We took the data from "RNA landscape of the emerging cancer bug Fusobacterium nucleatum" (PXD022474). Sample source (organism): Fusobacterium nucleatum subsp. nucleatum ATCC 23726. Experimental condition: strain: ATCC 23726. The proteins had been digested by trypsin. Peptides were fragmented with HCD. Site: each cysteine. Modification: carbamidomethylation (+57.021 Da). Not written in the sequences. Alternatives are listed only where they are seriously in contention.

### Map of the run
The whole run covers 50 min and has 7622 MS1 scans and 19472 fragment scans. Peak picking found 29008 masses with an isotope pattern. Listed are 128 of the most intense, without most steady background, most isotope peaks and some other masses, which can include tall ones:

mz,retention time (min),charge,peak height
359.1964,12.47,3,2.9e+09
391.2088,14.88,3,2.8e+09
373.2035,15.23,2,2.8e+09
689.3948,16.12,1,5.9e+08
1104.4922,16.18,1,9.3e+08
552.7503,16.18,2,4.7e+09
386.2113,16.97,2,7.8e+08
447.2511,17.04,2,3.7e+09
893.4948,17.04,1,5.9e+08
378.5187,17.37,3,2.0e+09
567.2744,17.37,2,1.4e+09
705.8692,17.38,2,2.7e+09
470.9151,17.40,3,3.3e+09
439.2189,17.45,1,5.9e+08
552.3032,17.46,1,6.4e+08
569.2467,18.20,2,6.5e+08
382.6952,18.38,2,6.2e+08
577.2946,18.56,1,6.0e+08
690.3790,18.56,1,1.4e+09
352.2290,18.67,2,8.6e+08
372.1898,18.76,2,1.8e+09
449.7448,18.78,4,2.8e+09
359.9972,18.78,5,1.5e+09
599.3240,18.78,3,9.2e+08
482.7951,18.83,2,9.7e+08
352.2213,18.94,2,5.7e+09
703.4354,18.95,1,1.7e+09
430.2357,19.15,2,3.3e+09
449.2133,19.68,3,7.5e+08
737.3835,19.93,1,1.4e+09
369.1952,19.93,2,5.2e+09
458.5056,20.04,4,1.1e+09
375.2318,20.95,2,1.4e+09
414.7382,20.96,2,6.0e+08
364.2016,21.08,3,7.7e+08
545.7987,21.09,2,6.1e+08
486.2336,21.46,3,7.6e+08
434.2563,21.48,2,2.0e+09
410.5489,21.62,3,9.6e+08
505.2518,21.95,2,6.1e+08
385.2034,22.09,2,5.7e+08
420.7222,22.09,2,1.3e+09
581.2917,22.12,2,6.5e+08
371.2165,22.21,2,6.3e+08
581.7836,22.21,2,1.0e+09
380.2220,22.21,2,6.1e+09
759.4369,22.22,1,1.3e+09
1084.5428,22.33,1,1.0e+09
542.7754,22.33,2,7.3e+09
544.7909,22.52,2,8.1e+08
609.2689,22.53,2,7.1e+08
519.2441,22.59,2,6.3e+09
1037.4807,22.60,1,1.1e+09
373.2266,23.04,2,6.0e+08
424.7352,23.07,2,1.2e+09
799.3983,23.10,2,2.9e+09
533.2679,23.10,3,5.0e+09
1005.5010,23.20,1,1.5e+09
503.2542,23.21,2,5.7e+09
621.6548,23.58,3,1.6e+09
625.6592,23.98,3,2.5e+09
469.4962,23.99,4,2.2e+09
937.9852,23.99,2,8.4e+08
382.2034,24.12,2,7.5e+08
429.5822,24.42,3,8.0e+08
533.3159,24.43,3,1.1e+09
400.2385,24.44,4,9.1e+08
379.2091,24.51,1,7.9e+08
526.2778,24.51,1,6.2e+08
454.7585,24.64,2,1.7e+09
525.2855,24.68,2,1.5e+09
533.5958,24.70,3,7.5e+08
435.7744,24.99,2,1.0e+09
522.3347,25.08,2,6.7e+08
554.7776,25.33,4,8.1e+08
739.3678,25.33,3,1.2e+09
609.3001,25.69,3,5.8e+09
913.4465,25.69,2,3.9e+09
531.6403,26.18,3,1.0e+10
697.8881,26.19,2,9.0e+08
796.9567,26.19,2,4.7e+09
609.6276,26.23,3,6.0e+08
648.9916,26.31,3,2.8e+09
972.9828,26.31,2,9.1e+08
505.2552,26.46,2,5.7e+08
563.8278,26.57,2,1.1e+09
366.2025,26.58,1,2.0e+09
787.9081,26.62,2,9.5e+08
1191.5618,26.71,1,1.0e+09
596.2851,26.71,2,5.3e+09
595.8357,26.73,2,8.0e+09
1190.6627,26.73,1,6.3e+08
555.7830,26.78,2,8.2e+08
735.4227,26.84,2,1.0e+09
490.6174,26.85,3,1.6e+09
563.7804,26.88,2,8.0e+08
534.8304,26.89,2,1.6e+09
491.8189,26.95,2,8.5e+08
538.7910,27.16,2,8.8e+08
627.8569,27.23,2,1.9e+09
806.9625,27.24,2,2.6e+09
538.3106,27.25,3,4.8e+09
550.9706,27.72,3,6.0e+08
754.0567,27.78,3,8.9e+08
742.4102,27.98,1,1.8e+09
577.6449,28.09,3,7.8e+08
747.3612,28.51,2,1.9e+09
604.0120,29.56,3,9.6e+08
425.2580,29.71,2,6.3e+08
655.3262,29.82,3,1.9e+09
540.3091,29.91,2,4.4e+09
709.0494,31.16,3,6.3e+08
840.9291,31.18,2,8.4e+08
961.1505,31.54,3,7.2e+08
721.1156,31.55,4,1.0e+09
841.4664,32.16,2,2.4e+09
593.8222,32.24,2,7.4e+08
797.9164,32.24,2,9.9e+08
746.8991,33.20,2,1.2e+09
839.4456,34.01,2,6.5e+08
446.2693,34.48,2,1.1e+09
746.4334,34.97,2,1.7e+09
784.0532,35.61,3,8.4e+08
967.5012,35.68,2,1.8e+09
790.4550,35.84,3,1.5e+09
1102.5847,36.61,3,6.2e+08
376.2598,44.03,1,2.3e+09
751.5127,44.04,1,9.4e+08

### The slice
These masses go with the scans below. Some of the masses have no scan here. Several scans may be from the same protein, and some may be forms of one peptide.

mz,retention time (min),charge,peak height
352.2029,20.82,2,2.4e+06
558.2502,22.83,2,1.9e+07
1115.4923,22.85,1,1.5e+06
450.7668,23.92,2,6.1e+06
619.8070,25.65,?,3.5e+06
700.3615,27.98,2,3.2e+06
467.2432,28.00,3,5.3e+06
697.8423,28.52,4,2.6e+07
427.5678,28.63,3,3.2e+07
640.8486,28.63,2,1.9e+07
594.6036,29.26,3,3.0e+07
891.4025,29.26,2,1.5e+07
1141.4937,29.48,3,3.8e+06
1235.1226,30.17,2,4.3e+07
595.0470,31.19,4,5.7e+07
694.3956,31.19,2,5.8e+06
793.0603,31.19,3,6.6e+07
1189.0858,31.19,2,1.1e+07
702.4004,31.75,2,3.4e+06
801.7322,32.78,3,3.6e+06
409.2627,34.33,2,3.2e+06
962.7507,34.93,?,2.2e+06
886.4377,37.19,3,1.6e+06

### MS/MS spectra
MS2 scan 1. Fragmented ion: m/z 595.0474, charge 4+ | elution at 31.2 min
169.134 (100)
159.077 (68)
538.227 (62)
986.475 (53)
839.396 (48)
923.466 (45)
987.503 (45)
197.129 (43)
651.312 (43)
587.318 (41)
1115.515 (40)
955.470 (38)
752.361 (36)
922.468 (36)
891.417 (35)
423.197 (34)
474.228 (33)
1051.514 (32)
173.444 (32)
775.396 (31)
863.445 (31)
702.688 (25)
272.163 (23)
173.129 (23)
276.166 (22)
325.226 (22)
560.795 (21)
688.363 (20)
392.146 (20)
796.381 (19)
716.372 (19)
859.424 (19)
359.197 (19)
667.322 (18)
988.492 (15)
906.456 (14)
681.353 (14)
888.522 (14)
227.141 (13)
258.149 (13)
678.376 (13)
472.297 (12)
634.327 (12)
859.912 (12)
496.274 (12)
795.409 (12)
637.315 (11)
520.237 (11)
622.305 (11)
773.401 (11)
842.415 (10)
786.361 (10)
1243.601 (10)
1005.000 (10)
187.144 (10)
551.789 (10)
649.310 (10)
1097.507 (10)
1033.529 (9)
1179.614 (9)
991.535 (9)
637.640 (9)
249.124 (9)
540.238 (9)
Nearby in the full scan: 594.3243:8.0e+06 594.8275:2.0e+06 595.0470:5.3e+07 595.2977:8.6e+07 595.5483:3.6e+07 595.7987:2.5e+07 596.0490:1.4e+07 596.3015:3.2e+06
Call: TGLPVKFDEFKEFSTLDM(ox)EK
Assignment confidence: very high
Peak labels: 159.077 is b2, 258.149 is y2-H2O, 272.163 is b3, 325.226 is internal PVK, 359.197 is y3-CH4SO, 423.197 is y3, 472.297 is internal PVKF, 474.228 is y4-CH4SO, 538.227 is y4, 622.305 is y10^2, 637.315 is y15^3, 651.312 is y5, 688.363 is y6-CH4SO, 702.688 is y17^3, 716.372 is internal PVKFDE, 752.361 is y6, 775.396 is y7-CH4SO, 839.396 is y7, 891.417 is y14^2, 922.468 is y8-CH4SO, 923.466 is y15-CH4SO^2, 955.470 is y15^2, 986.475 is y8, 1005.000 is y16^2, 1051.514 is b18^2, 1097.507 is y9-H2O, 1115.515 is y9, 1179.614 is y10-CH4SO, 1243.601 is y10

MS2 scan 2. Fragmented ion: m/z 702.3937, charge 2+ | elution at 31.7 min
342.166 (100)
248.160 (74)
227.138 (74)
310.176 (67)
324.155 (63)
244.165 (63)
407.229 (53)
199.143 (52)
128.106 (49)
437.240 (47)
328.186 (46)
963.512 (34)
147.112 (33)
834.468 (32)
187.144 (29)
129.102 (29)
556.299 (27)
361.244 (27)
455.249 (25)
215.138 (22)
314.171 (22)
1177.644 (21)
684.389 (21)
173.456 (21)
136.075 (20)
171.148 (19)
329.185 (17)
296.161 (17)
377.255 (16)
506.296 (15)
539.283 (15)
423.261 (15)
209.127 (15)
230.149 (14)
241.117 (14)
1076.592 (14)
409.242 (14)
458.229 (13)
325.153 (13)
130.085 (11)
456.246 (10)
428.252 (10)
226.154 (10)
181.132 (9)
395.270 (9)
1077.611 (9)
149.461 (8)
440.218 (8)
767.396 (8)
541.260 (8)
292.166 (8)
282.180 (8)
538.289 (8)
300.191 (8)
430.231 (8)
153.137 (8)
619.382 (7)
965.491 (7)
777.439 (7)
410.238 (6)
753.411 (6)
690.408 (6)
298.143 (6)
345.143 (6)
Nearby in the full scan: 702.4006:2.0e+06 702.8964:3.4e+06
Call: (ac)-IATIEGSAIVYPK
Assignment confidence: high
Peak labels: 128.106 is a1, 129.102 is y1-H2O, 130.085 is y1-NH3, 136.075 is Y immonium, 147.112 is y1, 187.144 is internal TI-CO, 199.143 is a2, 209.127 is b2-H2O, 215.138 is internal TI, 226.154 is y2-H2O, 227.138 is b2, 244.165 is y2, 300.191 is a3, 310.176 is b3-H2O, 328.186 is b3, 407.229 is y3, 423.261 is b4-H2O, 506.296 is y4, 619.382 is y5, 690.408 is y6, 767.396 is b8-H2O, 777.439 is y7, 834.468 is y8, 963.512 is y9, 1076.592 is y10, 1177.644 is y11

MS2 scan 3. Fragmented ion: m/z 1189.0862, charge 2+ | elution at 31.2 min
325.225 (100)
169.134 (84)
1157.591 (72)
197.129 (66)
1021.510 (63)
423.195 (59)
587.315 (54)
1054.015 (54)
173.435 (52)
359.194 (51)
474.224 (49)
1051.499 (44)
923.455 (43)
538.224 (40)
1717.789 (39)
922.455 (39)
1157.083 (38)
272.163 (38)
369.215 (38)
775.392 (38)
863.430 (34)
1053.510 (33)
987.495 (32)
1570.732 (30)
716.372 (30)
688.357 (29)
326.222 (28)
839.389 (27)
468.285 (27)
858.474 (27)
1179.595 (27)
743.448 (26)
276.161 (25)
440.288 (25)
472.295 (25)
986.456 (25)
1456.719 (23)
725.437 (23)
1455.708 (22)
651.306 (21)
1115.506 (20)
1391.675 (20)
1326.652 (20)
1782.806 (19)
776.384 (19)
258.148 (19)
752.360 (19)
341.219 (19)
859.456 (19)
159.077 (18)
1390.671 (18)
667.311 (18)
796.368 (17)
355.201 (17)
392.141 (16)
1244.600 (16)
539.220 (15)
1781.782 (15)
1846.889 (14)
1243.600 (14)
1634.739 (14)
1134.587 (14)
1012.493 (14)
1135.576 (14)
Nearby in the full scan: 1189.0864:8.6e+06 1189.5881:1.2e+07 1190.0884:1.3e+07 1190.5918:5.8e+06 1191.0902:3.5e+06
The same neutral mass as scan 1, in a different charge state and at about the same time. Shared peaks include scan 1's y3, y4, y5, y6, y7, y8, y9 and y10.
Call: TGLPVKFDEFKEFSTLDM(ox)EK
Assignment confidence: very high
Peak labels: 159.077 is b2, 258.148 is y2-H2O, 272.163 is b3, 276.161 is y2, 325.225 is internal PVK, 341.219 is a4, 359.194 is y3-CH4SO, 369.215 is b4, 423.195 is y3, 440.288 is a5, 468.285 is b5, 472.295 is internal PVKF, 474.224 is y4-CH4SO, 538.224 is y4, 539.220 is internal FDEF, 651.306 is y5, 688.357 is y6-CH4SO, 725.437 is b7-H2O, 743.448 is b7, 752.360 is y6, 775.392 is y7-CH4SO, 839.389 is y7, 858.474 is b8, 922.455 is y8-CH4SO, 923.455 is y8-CH4SO+i, 986.456 is y8, 1021.510 is y17-CH4SO^2, 1051.499 is b18^2, 1053.510 is y17^2, 1054.015 is y17^2+i, 1115.506 is y9, 1134.587 is b10, 1179.595 is y10-CH4SO, 1243.600 is y10, 1244.600 is y10+i, 1390.671 is y11, 1391.675 is y11+i, 1455.708 is y12-CH4SO, 1456.719 is y12-CH4SO+i, 1570.732 is y13-CH4SO, 1634.739 is y13, 1781.782 is y14

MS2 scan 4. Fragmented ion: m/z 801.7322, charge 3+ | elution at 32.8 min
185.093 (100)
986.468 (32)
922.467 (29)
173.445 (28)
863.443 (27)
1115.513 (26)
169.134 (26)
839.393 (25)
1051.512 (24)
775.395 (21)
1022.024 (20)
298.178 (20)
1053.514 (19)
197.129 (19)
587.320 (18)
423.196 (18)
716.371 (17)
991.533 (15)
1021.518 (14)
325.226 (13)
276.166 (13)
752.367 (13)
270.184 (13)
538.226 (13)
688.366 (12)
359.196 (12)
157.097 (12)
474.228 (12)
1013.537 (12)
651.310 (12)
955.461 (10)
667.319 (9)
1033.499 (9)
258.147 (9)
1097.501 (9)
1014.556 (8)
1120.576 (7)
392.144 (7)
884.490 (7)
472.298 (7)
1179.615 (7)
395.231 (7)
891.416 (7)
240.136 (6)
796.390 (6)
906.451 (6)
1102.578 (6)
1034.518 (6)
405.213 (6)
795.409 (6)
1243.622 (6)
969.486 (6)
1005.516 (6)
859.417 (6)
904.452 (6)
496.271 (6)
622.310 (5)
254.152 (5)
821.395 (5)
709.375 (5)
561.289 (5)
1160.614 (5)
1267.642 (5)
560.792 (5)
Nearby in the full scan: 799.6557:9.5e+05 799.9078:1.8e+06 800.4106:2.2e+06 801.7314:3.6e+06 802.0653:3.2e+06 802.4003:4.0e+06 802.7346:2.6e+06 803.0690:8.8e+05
Compared with scan 1, this peptide measures about 26.01 Da heavier. Shared peaks include scan 1's y6, y7, y8, y9, y10, y10^2, y14^2 and y15^2. Moved by the same mass: scan 1's b2 to 185.093, b3 to 298.178.
Call: (+26)-TGLPVKFDEFKEFSTLDM(ox)EK
Assignment confidence: high
Peak labels: 157.097 is a2, 169.134 is internal PV-CO, 185.093 is b2, 197.129 is internal PV, 258.147 is y2-H2O, 270.184 is a3, 298.178 is b3, 325.226 is internal PVK, 359.196 is y3-CH4SO, 395.231 is b4, 423.196 is y3, 472.298 is internal PVKF, 474.228 is y4-CH4SO, 538.226 is y4, 622.310 is y10^2, 651.310 is y5, 709.375 is b12^2, 716.371 is internal PVKFDE, 752.367 is y6, 775.395 is y7-CH4SO, 821.395 is y7-H2O, 839.393 is y7, 859.417 is y14-CH4SO^2, 884.490 is b8, 891.416 is y14^2, 922.467 is y8-CH4SO, 955.461 is y15^2, 986.468 is y8, 1013.537 is b9, 1021.518 is y17-CH4SO^2, 1022.024 is y17-CH4SO^2+i, 1051.512 is y9-CH4SO, 1053.514 is y17^2, 1097.501 is y9-H2O, 1115.513 is y9, 1160.614 is b10, 1243.622 is y10

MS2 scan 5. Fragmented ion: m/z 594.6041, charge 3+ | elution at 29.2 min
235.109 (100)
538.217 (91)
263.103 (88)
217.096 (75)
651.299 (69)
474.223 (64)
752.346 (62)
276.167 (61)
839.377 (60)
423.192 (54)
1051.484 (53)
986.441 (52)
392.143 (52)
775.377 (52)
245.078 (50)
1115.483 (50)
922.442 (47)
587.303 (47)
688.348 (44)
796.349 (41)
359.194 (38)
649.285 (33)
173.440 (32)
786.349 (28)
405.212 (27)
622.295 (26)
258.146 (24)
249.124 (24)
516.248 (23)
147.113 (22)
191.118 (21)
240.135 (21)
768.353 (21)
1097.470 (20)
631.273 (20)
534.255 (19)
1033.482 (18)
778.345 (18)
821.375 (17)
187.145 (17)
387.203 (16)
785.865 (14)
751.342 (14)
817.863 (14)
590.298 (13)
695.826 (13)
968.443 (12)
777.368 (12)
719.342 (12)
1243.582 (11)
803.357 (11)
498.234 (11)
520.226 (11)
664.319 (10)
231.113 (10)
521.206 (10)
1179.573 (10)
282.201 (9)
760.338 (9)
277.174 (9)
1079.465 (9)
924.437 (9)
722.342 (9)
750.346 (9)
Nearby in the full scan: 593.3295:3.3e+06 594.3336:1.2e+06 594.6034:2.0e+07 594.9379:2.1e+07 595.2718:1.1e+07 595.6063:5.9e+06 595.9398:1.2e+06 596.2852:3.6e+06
Relative to scan 3, this peptide measures about 595.37 Da lighter. Recurring here: scan 3's y3, y4, y5, y6, y7, y8, y9 and y10. Shifted by that mass: scan 3's b8 to 263.103 (b2 here).
Call: FDEFKEFSTLDM(ox)EK
Assignment confidence: very high
Peak labels: 147.113 is y1, 235.109 is a2, 245.078 is internal DE, 258.146 is y2-H2O, 263.103 is b2, 276.167 is internal FK, 387.203 is internal EFK-H2O, 392.143 is b3, 405.212 is internal EFK, 423.192 is y3, 521.206 is b4-H2O, 534.255 is internal EFKE, 538.217 is y4, 587.303 is y5-CH4SO, 590.298 is y10-CH4SO^2, 622.295 is y10^2, 649.285 is b5-H2O, 651.299 is y5, 688.348 is y6-CH4SO, 695.826 is y11^2, 751.342 is y12-H2O^2, 752.346 is y6, 760.338 is y12^2, 768.353 is a6, 775.377 is y7-CH4SO, 778.345 is b6-H2O, 785.865 is y13-CH4SO^2, 796.349 is b6, 817.863 is y13^2, 821.375 is y7-H2O, 839.377 is y7, 922.442 is y8-CH4SO, 968.443 is y8-H2O, 986.441 is y8, 1051.484 is y9-CH4SO, 1097.470 is y9-H2O, 1115.483 is y9, 1243.582 is y10

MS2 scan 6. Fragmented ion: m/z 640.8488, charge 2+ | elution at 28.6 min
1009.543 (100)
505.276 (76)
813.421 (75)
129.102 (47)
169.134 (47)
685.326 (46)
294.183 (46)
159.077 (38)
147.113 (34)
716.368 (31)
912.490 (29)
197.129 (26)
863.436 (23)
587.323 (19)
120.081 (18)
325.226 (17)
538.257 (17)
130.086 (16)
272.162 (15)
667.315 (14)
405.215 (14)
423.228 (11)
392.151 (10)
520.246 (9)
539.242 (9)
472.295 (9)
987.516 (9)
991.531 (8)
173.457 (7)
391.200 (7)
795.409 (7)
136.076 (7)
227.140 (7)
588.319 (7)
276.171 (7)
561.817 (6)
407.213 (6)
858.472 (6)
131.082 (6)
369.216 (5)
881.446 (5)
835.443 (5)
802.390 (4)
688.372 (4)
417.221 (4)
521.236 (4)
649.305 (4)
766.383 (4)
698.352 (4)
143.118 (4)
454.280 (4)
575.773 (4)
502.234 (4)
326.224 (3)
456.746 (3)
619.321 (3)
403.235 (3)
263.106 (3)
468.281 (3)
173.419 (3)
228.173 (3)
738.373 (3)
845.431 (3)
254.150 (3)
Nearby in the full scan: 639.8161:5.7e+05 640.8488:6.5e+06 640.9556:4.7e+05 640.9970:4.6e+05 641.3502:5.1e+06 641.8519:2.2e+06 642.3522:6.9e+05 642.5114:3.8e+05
Against scan 3, the neutral mass is about 1096.47 Da lighter. Shared peaks include that scan's b2, b3, b4, b5 and b8. Moved by the same mass, divided by the ion's charge: that scan's y13 to 538.257 (y4 here), y17^2 to 505.276 (y8^2 here).
Call: TGLPVKFDEFK
Assignment confidence: very high
Peak labels: 120.081 is F immonium, 129.102 is y1-H2O, 130.086 is y1-NH3, 131.082 is a2, 147.113 is y1, 159.077 is b2, 169.134 is internal PV-CO, 197.129 is internal PV, 228.173 is internal VK, 254.150 is b3-H2O, 263.106 is internal FD, 272.162 is b3, 276.171 is y2-H2O, 294.183 is y2, 325.226 is internal PVK, 369.216 is b4, 391.200 is internal KFD, 392.151 is internal FDE, 405.215 is y3-H2O, 407.213 is y6^2, 423.228 is y3, 456.746 is y7^2, 468.281 is b5, 472.295 is internal PVKF, 505.276 is y8^2, 520.246 is y4-H2O, 538.257 is y4, 561.817 is y9^2, 587.323 is internal PVKFD, 667.315 is y5-H2O, 685.326 is y5, 716.368 is internal PVKFDE, 795.409 is y6-H2O, 813.421 is y6, 858.472 is b8, 912.490 is y7, 987.516 is b9, 991.531 is y8-H2O, 1009.543 is y8

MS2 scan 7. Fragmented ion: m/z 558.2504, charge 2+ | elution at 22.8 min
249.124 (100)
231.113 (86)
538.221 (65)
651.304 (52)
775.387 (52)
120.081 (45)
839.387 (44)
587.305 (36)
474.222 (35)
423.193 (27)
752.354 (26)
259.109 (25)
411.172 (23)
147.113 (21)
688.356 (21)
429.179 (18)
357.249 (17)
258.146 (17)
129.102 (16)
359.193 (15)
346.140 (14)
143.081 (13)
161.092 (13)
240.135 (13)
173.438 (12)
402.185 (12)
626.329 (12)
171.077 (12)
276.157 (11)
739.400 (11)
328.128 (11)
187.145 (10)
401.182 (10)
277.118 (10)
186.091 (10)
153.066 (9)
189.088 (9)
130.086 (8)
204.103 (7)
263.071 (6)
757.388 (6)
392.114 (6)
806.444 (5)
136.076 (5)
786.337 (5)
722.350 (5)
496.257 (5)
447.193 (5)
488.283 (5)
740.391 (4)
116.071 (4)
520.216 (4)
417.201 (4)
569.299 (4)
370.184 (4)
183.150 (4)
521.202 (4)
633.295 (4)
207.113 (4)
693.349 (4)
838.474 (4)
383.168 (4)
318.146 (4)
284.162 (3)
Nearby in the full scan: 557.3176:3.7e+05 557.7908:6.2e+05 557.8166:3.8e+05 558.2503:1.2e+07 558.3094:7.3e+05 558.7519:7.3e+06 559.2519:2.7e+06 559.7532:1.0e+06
Against scan 5, the neutral mass is about 666.30 Da lighter. Recurring here: that scan's y1, y3, y4, y5, y6 and y7.
Call: EFSTLDM(ox)EK
Assignment confidence: very high
Peak labels: 120.081 is F immonium, 129.102 is y1-H2O, 130.086 is y1-NH3, 147.113 is y1, 161.092 is internal ST-CO, 171.077 is internal ST-H2O, 189.088 is internal ST, 249.124 is a2, 258.146 is y2-H2O, 259.109 is b2-H2O, 263.071 is internal DM(ox), 276.157 is y2, 277.118 is b2, 346.140 is b3-H2O, 359.193 is y3-CH4SO, 392.114 is internal DM(ox)E, 417.201 is internal STLD, 423.193 is y3, 447.193 is b4-H2O, 474.222 is y4-CH4SO, 538.221 is y4, 587.305 is y5-CH4SO, 633.295 is y5-H2O, 651.304 is y5, 688.356 is y6-CH4SO, 752.354 is y6, 775.387 is y7-CH4SO, 839.387 is y7

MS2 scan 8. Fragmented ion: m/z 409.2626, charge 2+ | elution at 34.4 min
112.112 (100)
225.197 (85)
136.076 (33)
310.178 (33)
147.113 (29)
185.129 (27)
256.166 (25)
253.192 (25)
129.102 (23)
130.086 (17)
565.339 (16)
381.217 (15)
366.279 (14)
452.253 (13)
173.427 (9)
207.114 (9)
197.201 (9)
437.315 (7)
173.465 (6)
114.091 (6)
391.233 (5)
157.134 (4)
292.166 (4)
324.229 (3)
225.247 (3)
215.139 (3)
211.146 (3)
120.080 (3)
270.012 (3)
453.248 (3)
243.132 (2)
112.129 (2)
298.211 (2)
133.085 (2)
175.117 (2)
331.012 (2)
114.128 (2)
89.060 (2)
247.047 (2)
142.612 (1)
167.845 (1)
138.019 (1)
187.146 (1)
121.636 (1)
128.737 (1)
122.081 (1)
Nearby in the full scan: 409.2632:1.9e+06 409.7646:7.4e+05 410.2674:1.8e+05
Call: (+26)-IILAAYK
Assignment confidence: high
Peak labels: 112.112 is a1, 129.102 is y1-H2O, 130.086 is y1-NH3, 136.076 is Y immonium, 147.113 is y1, 157.134 is internal LA-CO, 185.129 is internal LA, 225.197 is a2, 253.192 is b2, 256.166 is internal LAA, 292.166 is y2-H2O, 310.178 is y2, 366.279 is b3, 381.217 is y3, 437.315 is b4, 452.253 is y4, 565.339 is y5

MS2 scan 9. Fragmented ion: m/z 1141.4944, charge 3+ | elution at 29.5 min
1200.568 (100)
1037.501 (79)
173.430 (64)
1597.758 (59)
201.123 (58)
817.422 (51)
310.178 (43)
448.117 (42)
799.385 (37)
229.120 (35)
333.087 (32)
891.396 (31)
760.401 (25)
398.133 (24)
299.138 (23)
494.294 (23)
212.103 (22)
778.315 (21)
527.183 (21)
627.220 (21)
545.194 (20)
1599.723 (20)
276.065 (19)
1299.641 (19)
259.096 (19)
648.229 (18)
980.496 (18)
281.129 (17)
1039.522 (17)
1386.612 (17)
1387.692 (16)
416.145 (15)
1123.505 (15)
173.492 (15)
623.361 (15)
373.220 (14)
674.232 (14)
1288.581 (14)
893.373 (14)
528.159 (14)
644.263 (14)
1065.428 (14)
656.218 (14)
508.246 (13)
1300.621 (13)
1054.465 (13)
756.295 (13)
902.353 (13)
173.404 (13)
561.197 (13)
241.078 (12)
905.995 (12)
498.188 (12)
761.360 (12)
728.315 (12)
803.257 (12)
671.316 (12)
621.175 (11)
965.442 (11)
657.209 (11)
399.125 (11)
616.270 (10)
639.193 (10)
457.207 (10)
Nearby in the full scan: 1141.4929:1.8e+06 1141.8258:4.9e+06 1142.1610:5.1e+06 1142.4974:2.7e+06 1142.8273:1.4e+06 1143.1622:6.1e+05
Call: VEGDNEEEYLSIDCGDPNSVYGYGHEALYK
Assignment confidence: high
Peak labels: 201.123 is a2, 212.103 is internal PN, 229.120 is b2, 276.065 is internal DC, 299.138 is internal PNS, 310.178 is y2, 333.087 is internal DCG, 416.145 is internal EGDN, 448.117 is internal DCGD, 494.294 is y4, 498.188 is b5-NH3, 627.220 is b6-NH3, 644.263 is b6, 760.401 is y6, 799.385 is y14^2, 817.422 is y7, 902.353 is b8, 965.442 is y17^2, 980.496 is y8, 1037.501 is y9, 1200.568 is y10, 1299.641 is y11, 1597.758 is y14

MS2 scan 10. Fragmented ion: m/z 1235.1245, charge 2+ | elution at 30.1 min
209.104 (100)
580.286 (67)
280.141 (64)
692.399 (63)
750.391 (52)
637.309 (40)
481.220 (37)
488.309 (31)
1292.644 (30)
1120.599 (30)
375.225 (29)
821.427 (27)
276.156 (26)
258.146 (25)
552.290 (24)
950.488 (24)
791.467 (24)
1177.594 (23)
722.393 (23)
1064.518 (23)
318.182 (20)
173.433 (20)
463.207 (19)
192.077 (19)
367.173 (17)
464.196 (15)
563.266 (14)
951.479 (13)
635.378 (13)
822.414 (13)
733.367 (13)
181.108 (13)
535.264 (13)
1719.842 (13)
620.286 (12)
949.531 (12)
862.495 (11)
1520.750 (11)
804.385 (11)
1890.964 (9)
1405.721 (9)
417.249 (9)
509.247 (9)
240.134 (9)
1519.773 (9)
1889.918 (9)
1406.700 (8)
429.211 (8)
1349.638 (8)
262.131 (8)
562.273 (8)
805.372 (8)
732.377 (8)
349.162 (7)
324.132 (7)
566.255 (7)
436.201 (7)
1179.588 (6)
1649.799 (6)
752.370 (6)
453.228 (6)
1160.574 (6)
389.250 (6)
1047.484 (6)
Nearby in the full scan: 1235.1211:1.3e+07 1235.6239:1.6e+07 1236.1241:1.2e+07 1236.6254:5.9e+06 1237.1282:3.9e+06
Call: unassigned
Part of the spectrum fits: AHASNVGIAENIGNGNSAVGFLVEK, 2+, precursor 1234.63. Ions: 209.104 is b2, 276.156 is y2, 280.141 is b3, 367.173 is b4, 375.225 is y3, 488.309 is y4, 580.286 is b6, 635.378 is y5, 637.309 is b7, 692.399 is y6, 750.391 is b8, 791.467 is y7, 821.427 is b9, 949.531 is y9, 1064.518 is b11, 1120.599 is y11, 1177.594 is b12

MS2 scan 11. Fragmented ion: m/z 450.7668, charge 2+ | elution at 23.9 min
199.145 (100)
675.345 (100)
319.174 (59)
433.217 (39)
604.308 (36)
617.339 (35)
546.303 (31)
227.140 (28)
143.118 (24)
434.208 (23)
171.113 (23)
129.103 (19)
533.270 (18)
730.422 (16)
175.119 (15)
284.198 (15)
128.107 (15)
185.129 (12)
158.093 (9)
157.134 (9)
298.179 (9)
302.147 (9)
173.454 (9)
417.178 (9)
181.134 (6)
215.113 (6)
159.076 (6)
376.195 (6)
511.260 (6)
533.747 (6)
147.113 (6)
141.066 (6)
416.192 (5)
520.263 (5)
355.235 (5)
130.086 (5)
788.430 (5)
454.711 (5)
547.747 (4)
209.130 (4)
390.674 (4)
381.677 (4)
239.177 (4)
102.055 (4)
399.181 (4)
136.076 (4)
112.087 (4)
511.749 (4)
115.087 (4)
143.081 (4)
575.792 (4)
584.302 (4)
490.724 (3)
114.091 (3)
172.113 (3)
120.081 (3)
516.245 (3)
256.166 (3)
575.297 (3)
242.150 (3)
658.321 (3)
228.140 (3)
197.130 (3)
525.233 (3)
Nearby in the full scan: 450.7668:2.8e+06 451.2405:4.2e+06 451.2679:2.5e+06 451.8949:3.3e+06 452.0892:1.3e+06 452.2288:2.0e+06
Call: AVIAIGGSGR
Assignment confidence: very high
Peak labels: 112.087 is R-NH3 immonium, 143.118 is a2, 158.093 is y1-NH3, 171.113 is b2, 175.119 is y1, 215.113 is y2-NH3, 242.150 is internal AIG, 284.198 is b3, 302.147 is y3-NH3, 319.174 is y3, 355.235 is b4, 376.195 is y4, 416.192 is y5-NH3, 433.217 is y5, 546.303 is y6, 617.339 is y7, 730.422 is y8

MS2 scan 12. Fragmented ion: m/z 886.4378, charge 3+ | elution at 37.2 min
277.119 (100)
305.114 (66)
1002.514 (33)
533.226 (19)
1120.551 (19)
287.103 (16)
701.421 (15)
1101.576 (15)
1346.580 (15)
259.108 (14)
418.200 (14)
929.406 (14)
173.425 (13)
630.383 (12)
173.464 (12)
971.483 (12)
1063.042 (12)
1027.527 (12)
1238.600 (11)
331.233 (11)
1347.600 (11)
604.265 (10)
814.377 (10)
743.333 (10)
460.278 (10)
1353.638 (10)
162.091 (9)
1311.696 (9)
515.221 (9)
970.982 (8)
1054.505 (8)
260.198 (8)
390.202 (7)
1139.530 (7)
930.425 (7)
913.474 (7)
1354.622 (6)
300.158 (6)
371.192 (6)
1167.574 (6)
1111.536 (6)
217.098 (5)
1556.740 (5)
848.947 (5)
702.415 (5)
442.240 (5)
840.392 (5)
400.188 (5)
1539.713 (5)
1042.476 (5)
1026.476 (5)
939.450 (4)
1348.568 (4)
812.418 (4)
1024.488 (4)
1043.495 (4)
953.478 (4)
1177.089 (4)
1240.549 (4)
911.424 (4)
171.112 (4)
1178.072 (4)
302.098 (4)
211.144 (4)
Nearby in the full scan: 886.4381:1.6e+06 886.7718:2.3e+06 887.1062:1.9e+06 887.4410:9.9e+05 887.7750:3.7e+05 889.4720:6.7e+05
Call: (ac)-DFLDALDENRDPLVDGEAGLEAIK
Assignment confidence: moderate
Peak labels: 171.112 is internal GL, 211.144 is internal PL, 260.198 is y2, 277.119 is a2, 287.103 is b2-H2O, 300.158 is internal LDA, 302.098 is internal DGE, 305.114 is b2, 331.233 is y3, 371.192 is internal EAGL, 390.202 is a3, 400.188 is b3-H2O, 418.200 is b3, 460.278 is y4, 515.221 is b4-H2O, 533.226 is b4, 604.265 is b5, 630.383 is y6, 701.421 is y7, 814.377 is b7-H2O, 848.947 is y16^2, 913.474 is y17^2, 970.982 is y18^2, 971.483 is y18^2+i, 1002.514 is y10, 1027.527 is y19^2, 1063.042 is y20^2, 1101.576 is y11, 1111.536 is y21-H2O^2, 1120.551 is y21^2, 1177.089 is y22^2, 1311.696 is y13, 1346.580 is b11, 1539.713 is b13-NH3, 1556.740 is b13

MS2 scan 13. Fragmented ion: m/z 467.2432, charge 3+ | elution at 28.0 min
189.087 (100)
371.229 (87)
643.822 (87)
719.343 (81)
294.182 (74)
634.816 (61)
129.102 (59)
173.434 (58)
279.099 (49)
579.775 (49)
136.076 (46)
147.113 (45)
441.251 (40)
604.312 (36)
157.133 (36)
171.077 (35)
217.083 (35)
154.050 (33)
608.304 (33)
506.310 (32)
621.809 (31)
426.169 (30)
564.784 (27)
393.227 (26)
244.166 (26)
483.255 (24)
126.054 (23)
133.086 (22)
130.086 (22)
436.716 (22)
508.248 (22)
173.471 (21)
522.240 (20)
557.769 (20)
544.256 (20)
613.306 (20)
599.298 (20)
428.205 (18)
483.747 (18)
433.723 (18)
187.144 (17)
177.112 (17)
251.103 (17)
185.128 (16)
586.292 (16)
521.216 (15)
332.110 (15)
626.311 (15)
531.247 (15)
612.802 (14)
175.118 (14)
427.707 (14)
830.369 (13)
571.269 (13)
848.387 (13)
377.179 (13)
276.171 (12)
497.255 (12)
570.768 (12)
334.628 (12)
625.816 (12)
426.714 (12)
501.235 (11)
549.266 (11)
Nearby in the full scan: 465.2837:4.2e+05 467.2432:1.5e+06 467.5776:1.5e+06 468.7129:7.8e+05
Call: IATIEGSAIVYPK plus a calcium ion in place of two protons (+37.947 Da), site not determined
Assignment confidence: high
Peak labels: 129.102 is y1-H2O, 130.086 is y1-NH3, 136.076 is Y immonium, 147.113 is y1, 157.133 is a2, 185.128 is b2, 244.166 is y2, 371.229 is internal SAIV, 501.235 is y9^2, 549.266 is y10-NH3^2, 599.298 is y11-H2O^2, 608.304 is y11^2, 634.816 is y12-H2O^2, 643.822 is y12^2

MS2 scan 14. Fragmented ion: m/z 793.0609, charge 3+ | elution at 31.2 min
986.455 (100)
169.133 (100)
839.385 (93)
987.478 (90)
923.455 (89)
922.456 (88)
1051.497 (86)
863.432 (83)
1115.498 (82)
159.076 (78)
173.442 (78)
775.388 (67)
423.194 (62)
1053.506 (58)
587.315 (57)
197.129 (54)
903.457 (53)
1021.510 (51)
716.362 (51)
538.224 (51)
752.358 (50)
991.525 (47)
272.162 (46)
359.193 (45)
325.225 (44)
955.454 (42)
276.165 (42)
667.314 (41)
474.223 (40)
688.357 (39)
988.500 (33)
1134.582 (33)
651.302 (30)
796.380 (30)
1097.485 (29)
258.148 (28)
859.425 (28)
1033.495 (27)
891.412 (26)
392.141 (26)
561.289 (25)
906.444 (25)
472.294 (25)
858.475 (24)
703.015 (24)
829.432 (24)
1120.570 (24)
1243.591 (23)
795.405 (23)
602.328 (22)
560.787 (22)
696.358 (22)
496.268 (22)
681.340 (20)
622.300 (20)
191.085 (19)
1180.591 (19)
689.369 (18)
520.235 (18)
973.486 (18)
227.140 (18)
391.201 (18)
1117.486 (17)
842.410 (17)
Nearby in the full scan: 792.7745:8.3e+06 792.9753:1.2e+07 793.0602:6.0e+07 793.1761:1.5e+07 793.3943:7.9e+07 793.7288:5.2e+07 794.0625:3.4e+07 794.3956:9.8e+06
The same neutral mass as scan 1, in a different charge state and at about the same time. The peaks in common include scan 1's y6, y7, y8, y9, y10, y10^2, y14^2 and y15^2.
Call: TGLPVKFDEFKEFSTLDM(ox)EK
Assignment confidence: very high
Peak labels: 159.076 is b2, 258.148 is y2-H2O, 272.162 is b3, 325.225 is internal PVK, 359.193 is y3-CH4SO, 391.201 is internal KFD, 423.194 is y3, 472.294 is internal PVKF, 474.223 is y4-CH4SO, 538.224 is y4, 622.300 is y10^2, 651.302 is y5, 688.357 is y6-CH4SO, 696.358 is b12^2, 716.362 is internal PVKFDE, 752.358 is y6, 775.388 is y7-CH4SO, 839.385 is y7, 858.475 is b8, 891.412 is y14^2, 922.456 is y8-CH4SO, 923.455 is y15-CH4SO^2, 955.454 is y15^2, 986.455 is y8, 1021.510 is y17-CH4SO^2, 1051.497 is b18^2, 1053.506 is y17^2, 1097.485 is y9-H2O, 1115.498 is y9, 1134.582 is b10, 1243.591 is y10

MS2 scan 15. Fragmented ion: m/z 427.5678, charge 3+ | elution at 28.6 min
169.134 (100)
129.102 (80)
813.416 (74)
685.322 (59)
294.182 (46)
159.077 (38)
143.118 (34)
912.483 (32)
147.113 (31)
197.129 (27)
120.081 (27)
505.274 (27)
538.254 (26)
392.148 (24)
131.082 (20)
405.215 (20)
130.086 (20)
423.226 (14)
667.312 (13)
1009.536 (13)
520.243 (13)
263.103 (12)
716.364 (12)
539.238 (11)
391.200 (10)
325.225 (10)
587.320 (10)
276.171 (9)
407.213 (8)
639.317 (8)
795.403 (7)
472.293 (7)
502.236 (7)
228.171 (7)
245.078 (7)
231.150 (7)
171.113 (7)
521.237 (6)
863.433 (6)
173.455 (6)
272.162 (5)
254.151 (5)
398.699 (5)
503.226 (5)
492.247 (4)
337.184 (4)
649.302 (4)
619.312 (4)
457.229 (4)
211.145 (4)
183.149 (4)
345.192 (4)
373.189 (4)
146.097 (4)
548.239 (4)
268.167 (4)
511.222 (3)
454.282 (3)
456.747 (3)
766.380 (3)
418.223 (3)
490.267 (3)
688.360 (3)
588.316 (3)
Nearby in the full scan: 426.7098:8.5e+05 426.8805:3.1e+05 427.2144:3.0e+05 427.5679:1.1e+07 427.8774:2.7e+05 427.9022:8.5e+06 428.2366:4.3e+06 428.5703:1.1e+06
Same neutral mass as scan 6, in a different charge state and at about the same time. The peaks in common include scan 6's y4, y5, y6, y6^2, y7, y7^2, y8 and y8^2.
Call: TGLPVKFDEFK
Assignment confidence: very high
Peak labels: 120.081 is F immonium, 129.102 is y1-H2O, 130.086 is y1-NH3, 131.082 is a2, 143.118 is internal GL-CO, 147.113 is y1, 159.077 is b2, 169.134 is internal PV-CO, 171.113 is internal GL, 183.149 is internal LP-CO, 197.129 is internal PV, 211.145 is internal LP, 228.171 is internal VK, 245.078 is internal DE, 254.151 is b3-H2O, 263.103 is internal FD, 268.167 is internal GLP, 272.162 is b3, 276.171 is y2-H2O, 294.182 is y2, 325.225 is internal PVK, 337.184 is y8^3, 391.200 is internal KFD, 392.148 is internal FDE, 398.699 is y6-NH3^2, 405.215 is y3-H2O, 407.213 is y6^2, 423.226 is y3, 456.747 is y7^2, 472.293 is internal PVKF, 490.267 is internal VKFD, 505.274 is y8^2, 520.243 is y4-H2O, 538.254 is y4, 587.320 is internal PVKFD, 667.312 is y5-H2O, 685.322 is y5, 716.364 is internal PVKFDE, 795.403 is y6-H2O, 813.416 is y6, 912.483 is y7, 1009.536 is y8

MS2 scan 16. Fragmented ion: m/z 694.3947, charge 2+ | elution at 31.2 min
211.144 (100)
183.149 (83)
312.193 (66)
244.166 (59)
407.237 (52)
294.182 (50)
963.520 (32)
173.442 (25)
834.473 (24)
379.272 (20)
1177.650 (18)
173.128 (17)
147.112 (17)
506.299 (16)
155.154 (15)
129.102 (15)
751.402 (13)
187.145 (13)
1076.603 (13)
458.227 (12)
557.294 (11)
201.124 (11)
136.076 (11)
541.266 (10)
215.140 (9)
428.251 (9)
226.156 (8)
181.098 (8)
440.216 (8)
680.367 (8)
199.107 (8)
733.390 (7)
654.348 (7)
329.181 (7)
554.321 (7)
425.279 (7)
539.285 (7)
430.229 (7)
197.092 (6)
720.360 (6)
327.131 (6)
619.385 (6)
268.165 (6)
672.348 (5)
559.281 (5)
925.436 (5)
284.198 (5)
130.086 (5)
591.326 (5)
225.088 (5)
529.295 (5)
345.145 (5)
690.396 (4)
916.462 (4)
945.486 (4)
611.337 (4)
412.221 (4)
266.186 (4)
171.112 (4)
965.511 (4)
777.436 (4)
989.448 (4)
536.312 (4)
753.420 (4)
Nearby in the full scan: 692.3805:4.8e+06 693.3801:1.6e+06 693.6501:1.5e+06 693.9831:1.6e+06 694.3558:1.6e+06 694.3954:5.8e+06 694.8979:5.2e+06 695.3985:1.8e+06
Against scan 2, the neutral mass is about 16.00 Da lighter. Recurring here: scan 2's y1, y2, y4, y5, y8, y9, y10 and y11. Moved by the same mass: that scan's b2 to 211.144, b3 to 312.193.
Call: (+26)-IATIEGSAIVYPK
Assignment confidence: high
Peak labels: 129.102 is y1-H2O, 130.086 is y1-NH3, 136.076 is Y immonium, 147.112 is y1, 183.149 is a2, 187.145 is internal TI-CO, 211.144 is b2, 215.140 is internal TI, 226.156 is y2-H2O, 244.166 is y2, 284.198 is a3, 294.182 is b3-H2O, 312.193 is b3, 329.181 is internal GSAI, 425.279 is b4, 506.299 is y4, 536.312 is b5-H2O, 554.321 is b5, 611.337 is b6, 619.385 is y5, 680.367 is b7-H2O, 751.402 is b8-H2O, 834.473 is y8, 963.520 is y9, 1076.603 is y10, 1177.650 is y11

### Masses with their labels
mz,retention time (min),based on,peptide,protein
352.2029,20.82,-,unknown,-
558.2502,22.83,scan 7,EFSTLDM(ox)EK,wlbA
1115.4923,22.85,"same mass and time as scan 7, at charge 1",EFSTLDM(ox)EK,wlbA
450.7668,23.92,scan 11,AVIAIGGSGR,Uncharacterized protein (D5RB83)
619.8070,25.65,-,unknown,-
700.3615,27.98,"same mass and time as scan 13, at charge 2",IATIEGSAIVYPK + a calcium ion in place of two protons (+37.947 Da) (site open),wlbA
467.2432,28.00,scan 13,IATIEGSAIVYPK with a calcium ion in place of two protons (+37.947 Da); the site is not settled,wlbA
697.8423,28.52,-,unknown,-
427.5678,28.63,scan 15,TGLPVKFDEFK,wlbA
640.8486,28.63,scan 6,TGLPVKFDEFK,wlbA
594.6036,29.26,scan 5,FDEFKEFSTLDM(ox)EK,wlbA
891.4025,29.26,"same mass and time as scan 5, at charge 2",FDEFKEFSTLDM(ox)EK,wlbA
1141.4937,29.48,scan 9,VEGDNEEEYLSIDCGDPNSVYGYGHEALYK,wlbA
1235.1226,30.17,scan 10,unknown,-
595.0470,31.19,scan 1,TGLPVKFDEFKEFSTLDM(ox)EK,wlbA
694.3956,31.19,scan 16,(+26)-IATIEGSAIVYPK,wlbA
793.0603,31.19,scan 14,TGLPVKFDEFKEFSTLDM(ox)EK,wlbA
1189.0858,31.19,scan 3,TGLPVKFDEFKEFSTLDM(ox)EK,wlbA
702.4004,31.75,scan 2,(ac)-IATIEGSAIVYPK,wlbA
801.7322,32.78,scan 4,(+26)-TGLPVKFDEFKEFSTLDM(ox)EK,wlbA
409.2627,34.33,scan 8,(+26)-IILAAYK,wlbA
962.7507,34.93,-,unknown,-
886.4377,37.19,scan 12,(ac)-DFLDALDENRDPLVDGEAGLEAIK (uncertain),"wlbA, if the peptide is right"

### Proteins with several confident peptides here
- Scans 1, 2, 3, 4, 5, 6, 7, 8, 9, 13, 14, 15 and 16: 7 peptides of Oxidoreductase, NAD-binding domain protein (wlbA, D5RFG6). These scans cover residues 234-246, 276-305, 330-336 and 340-359 of its 359 residues. Scan 12 may belong here too.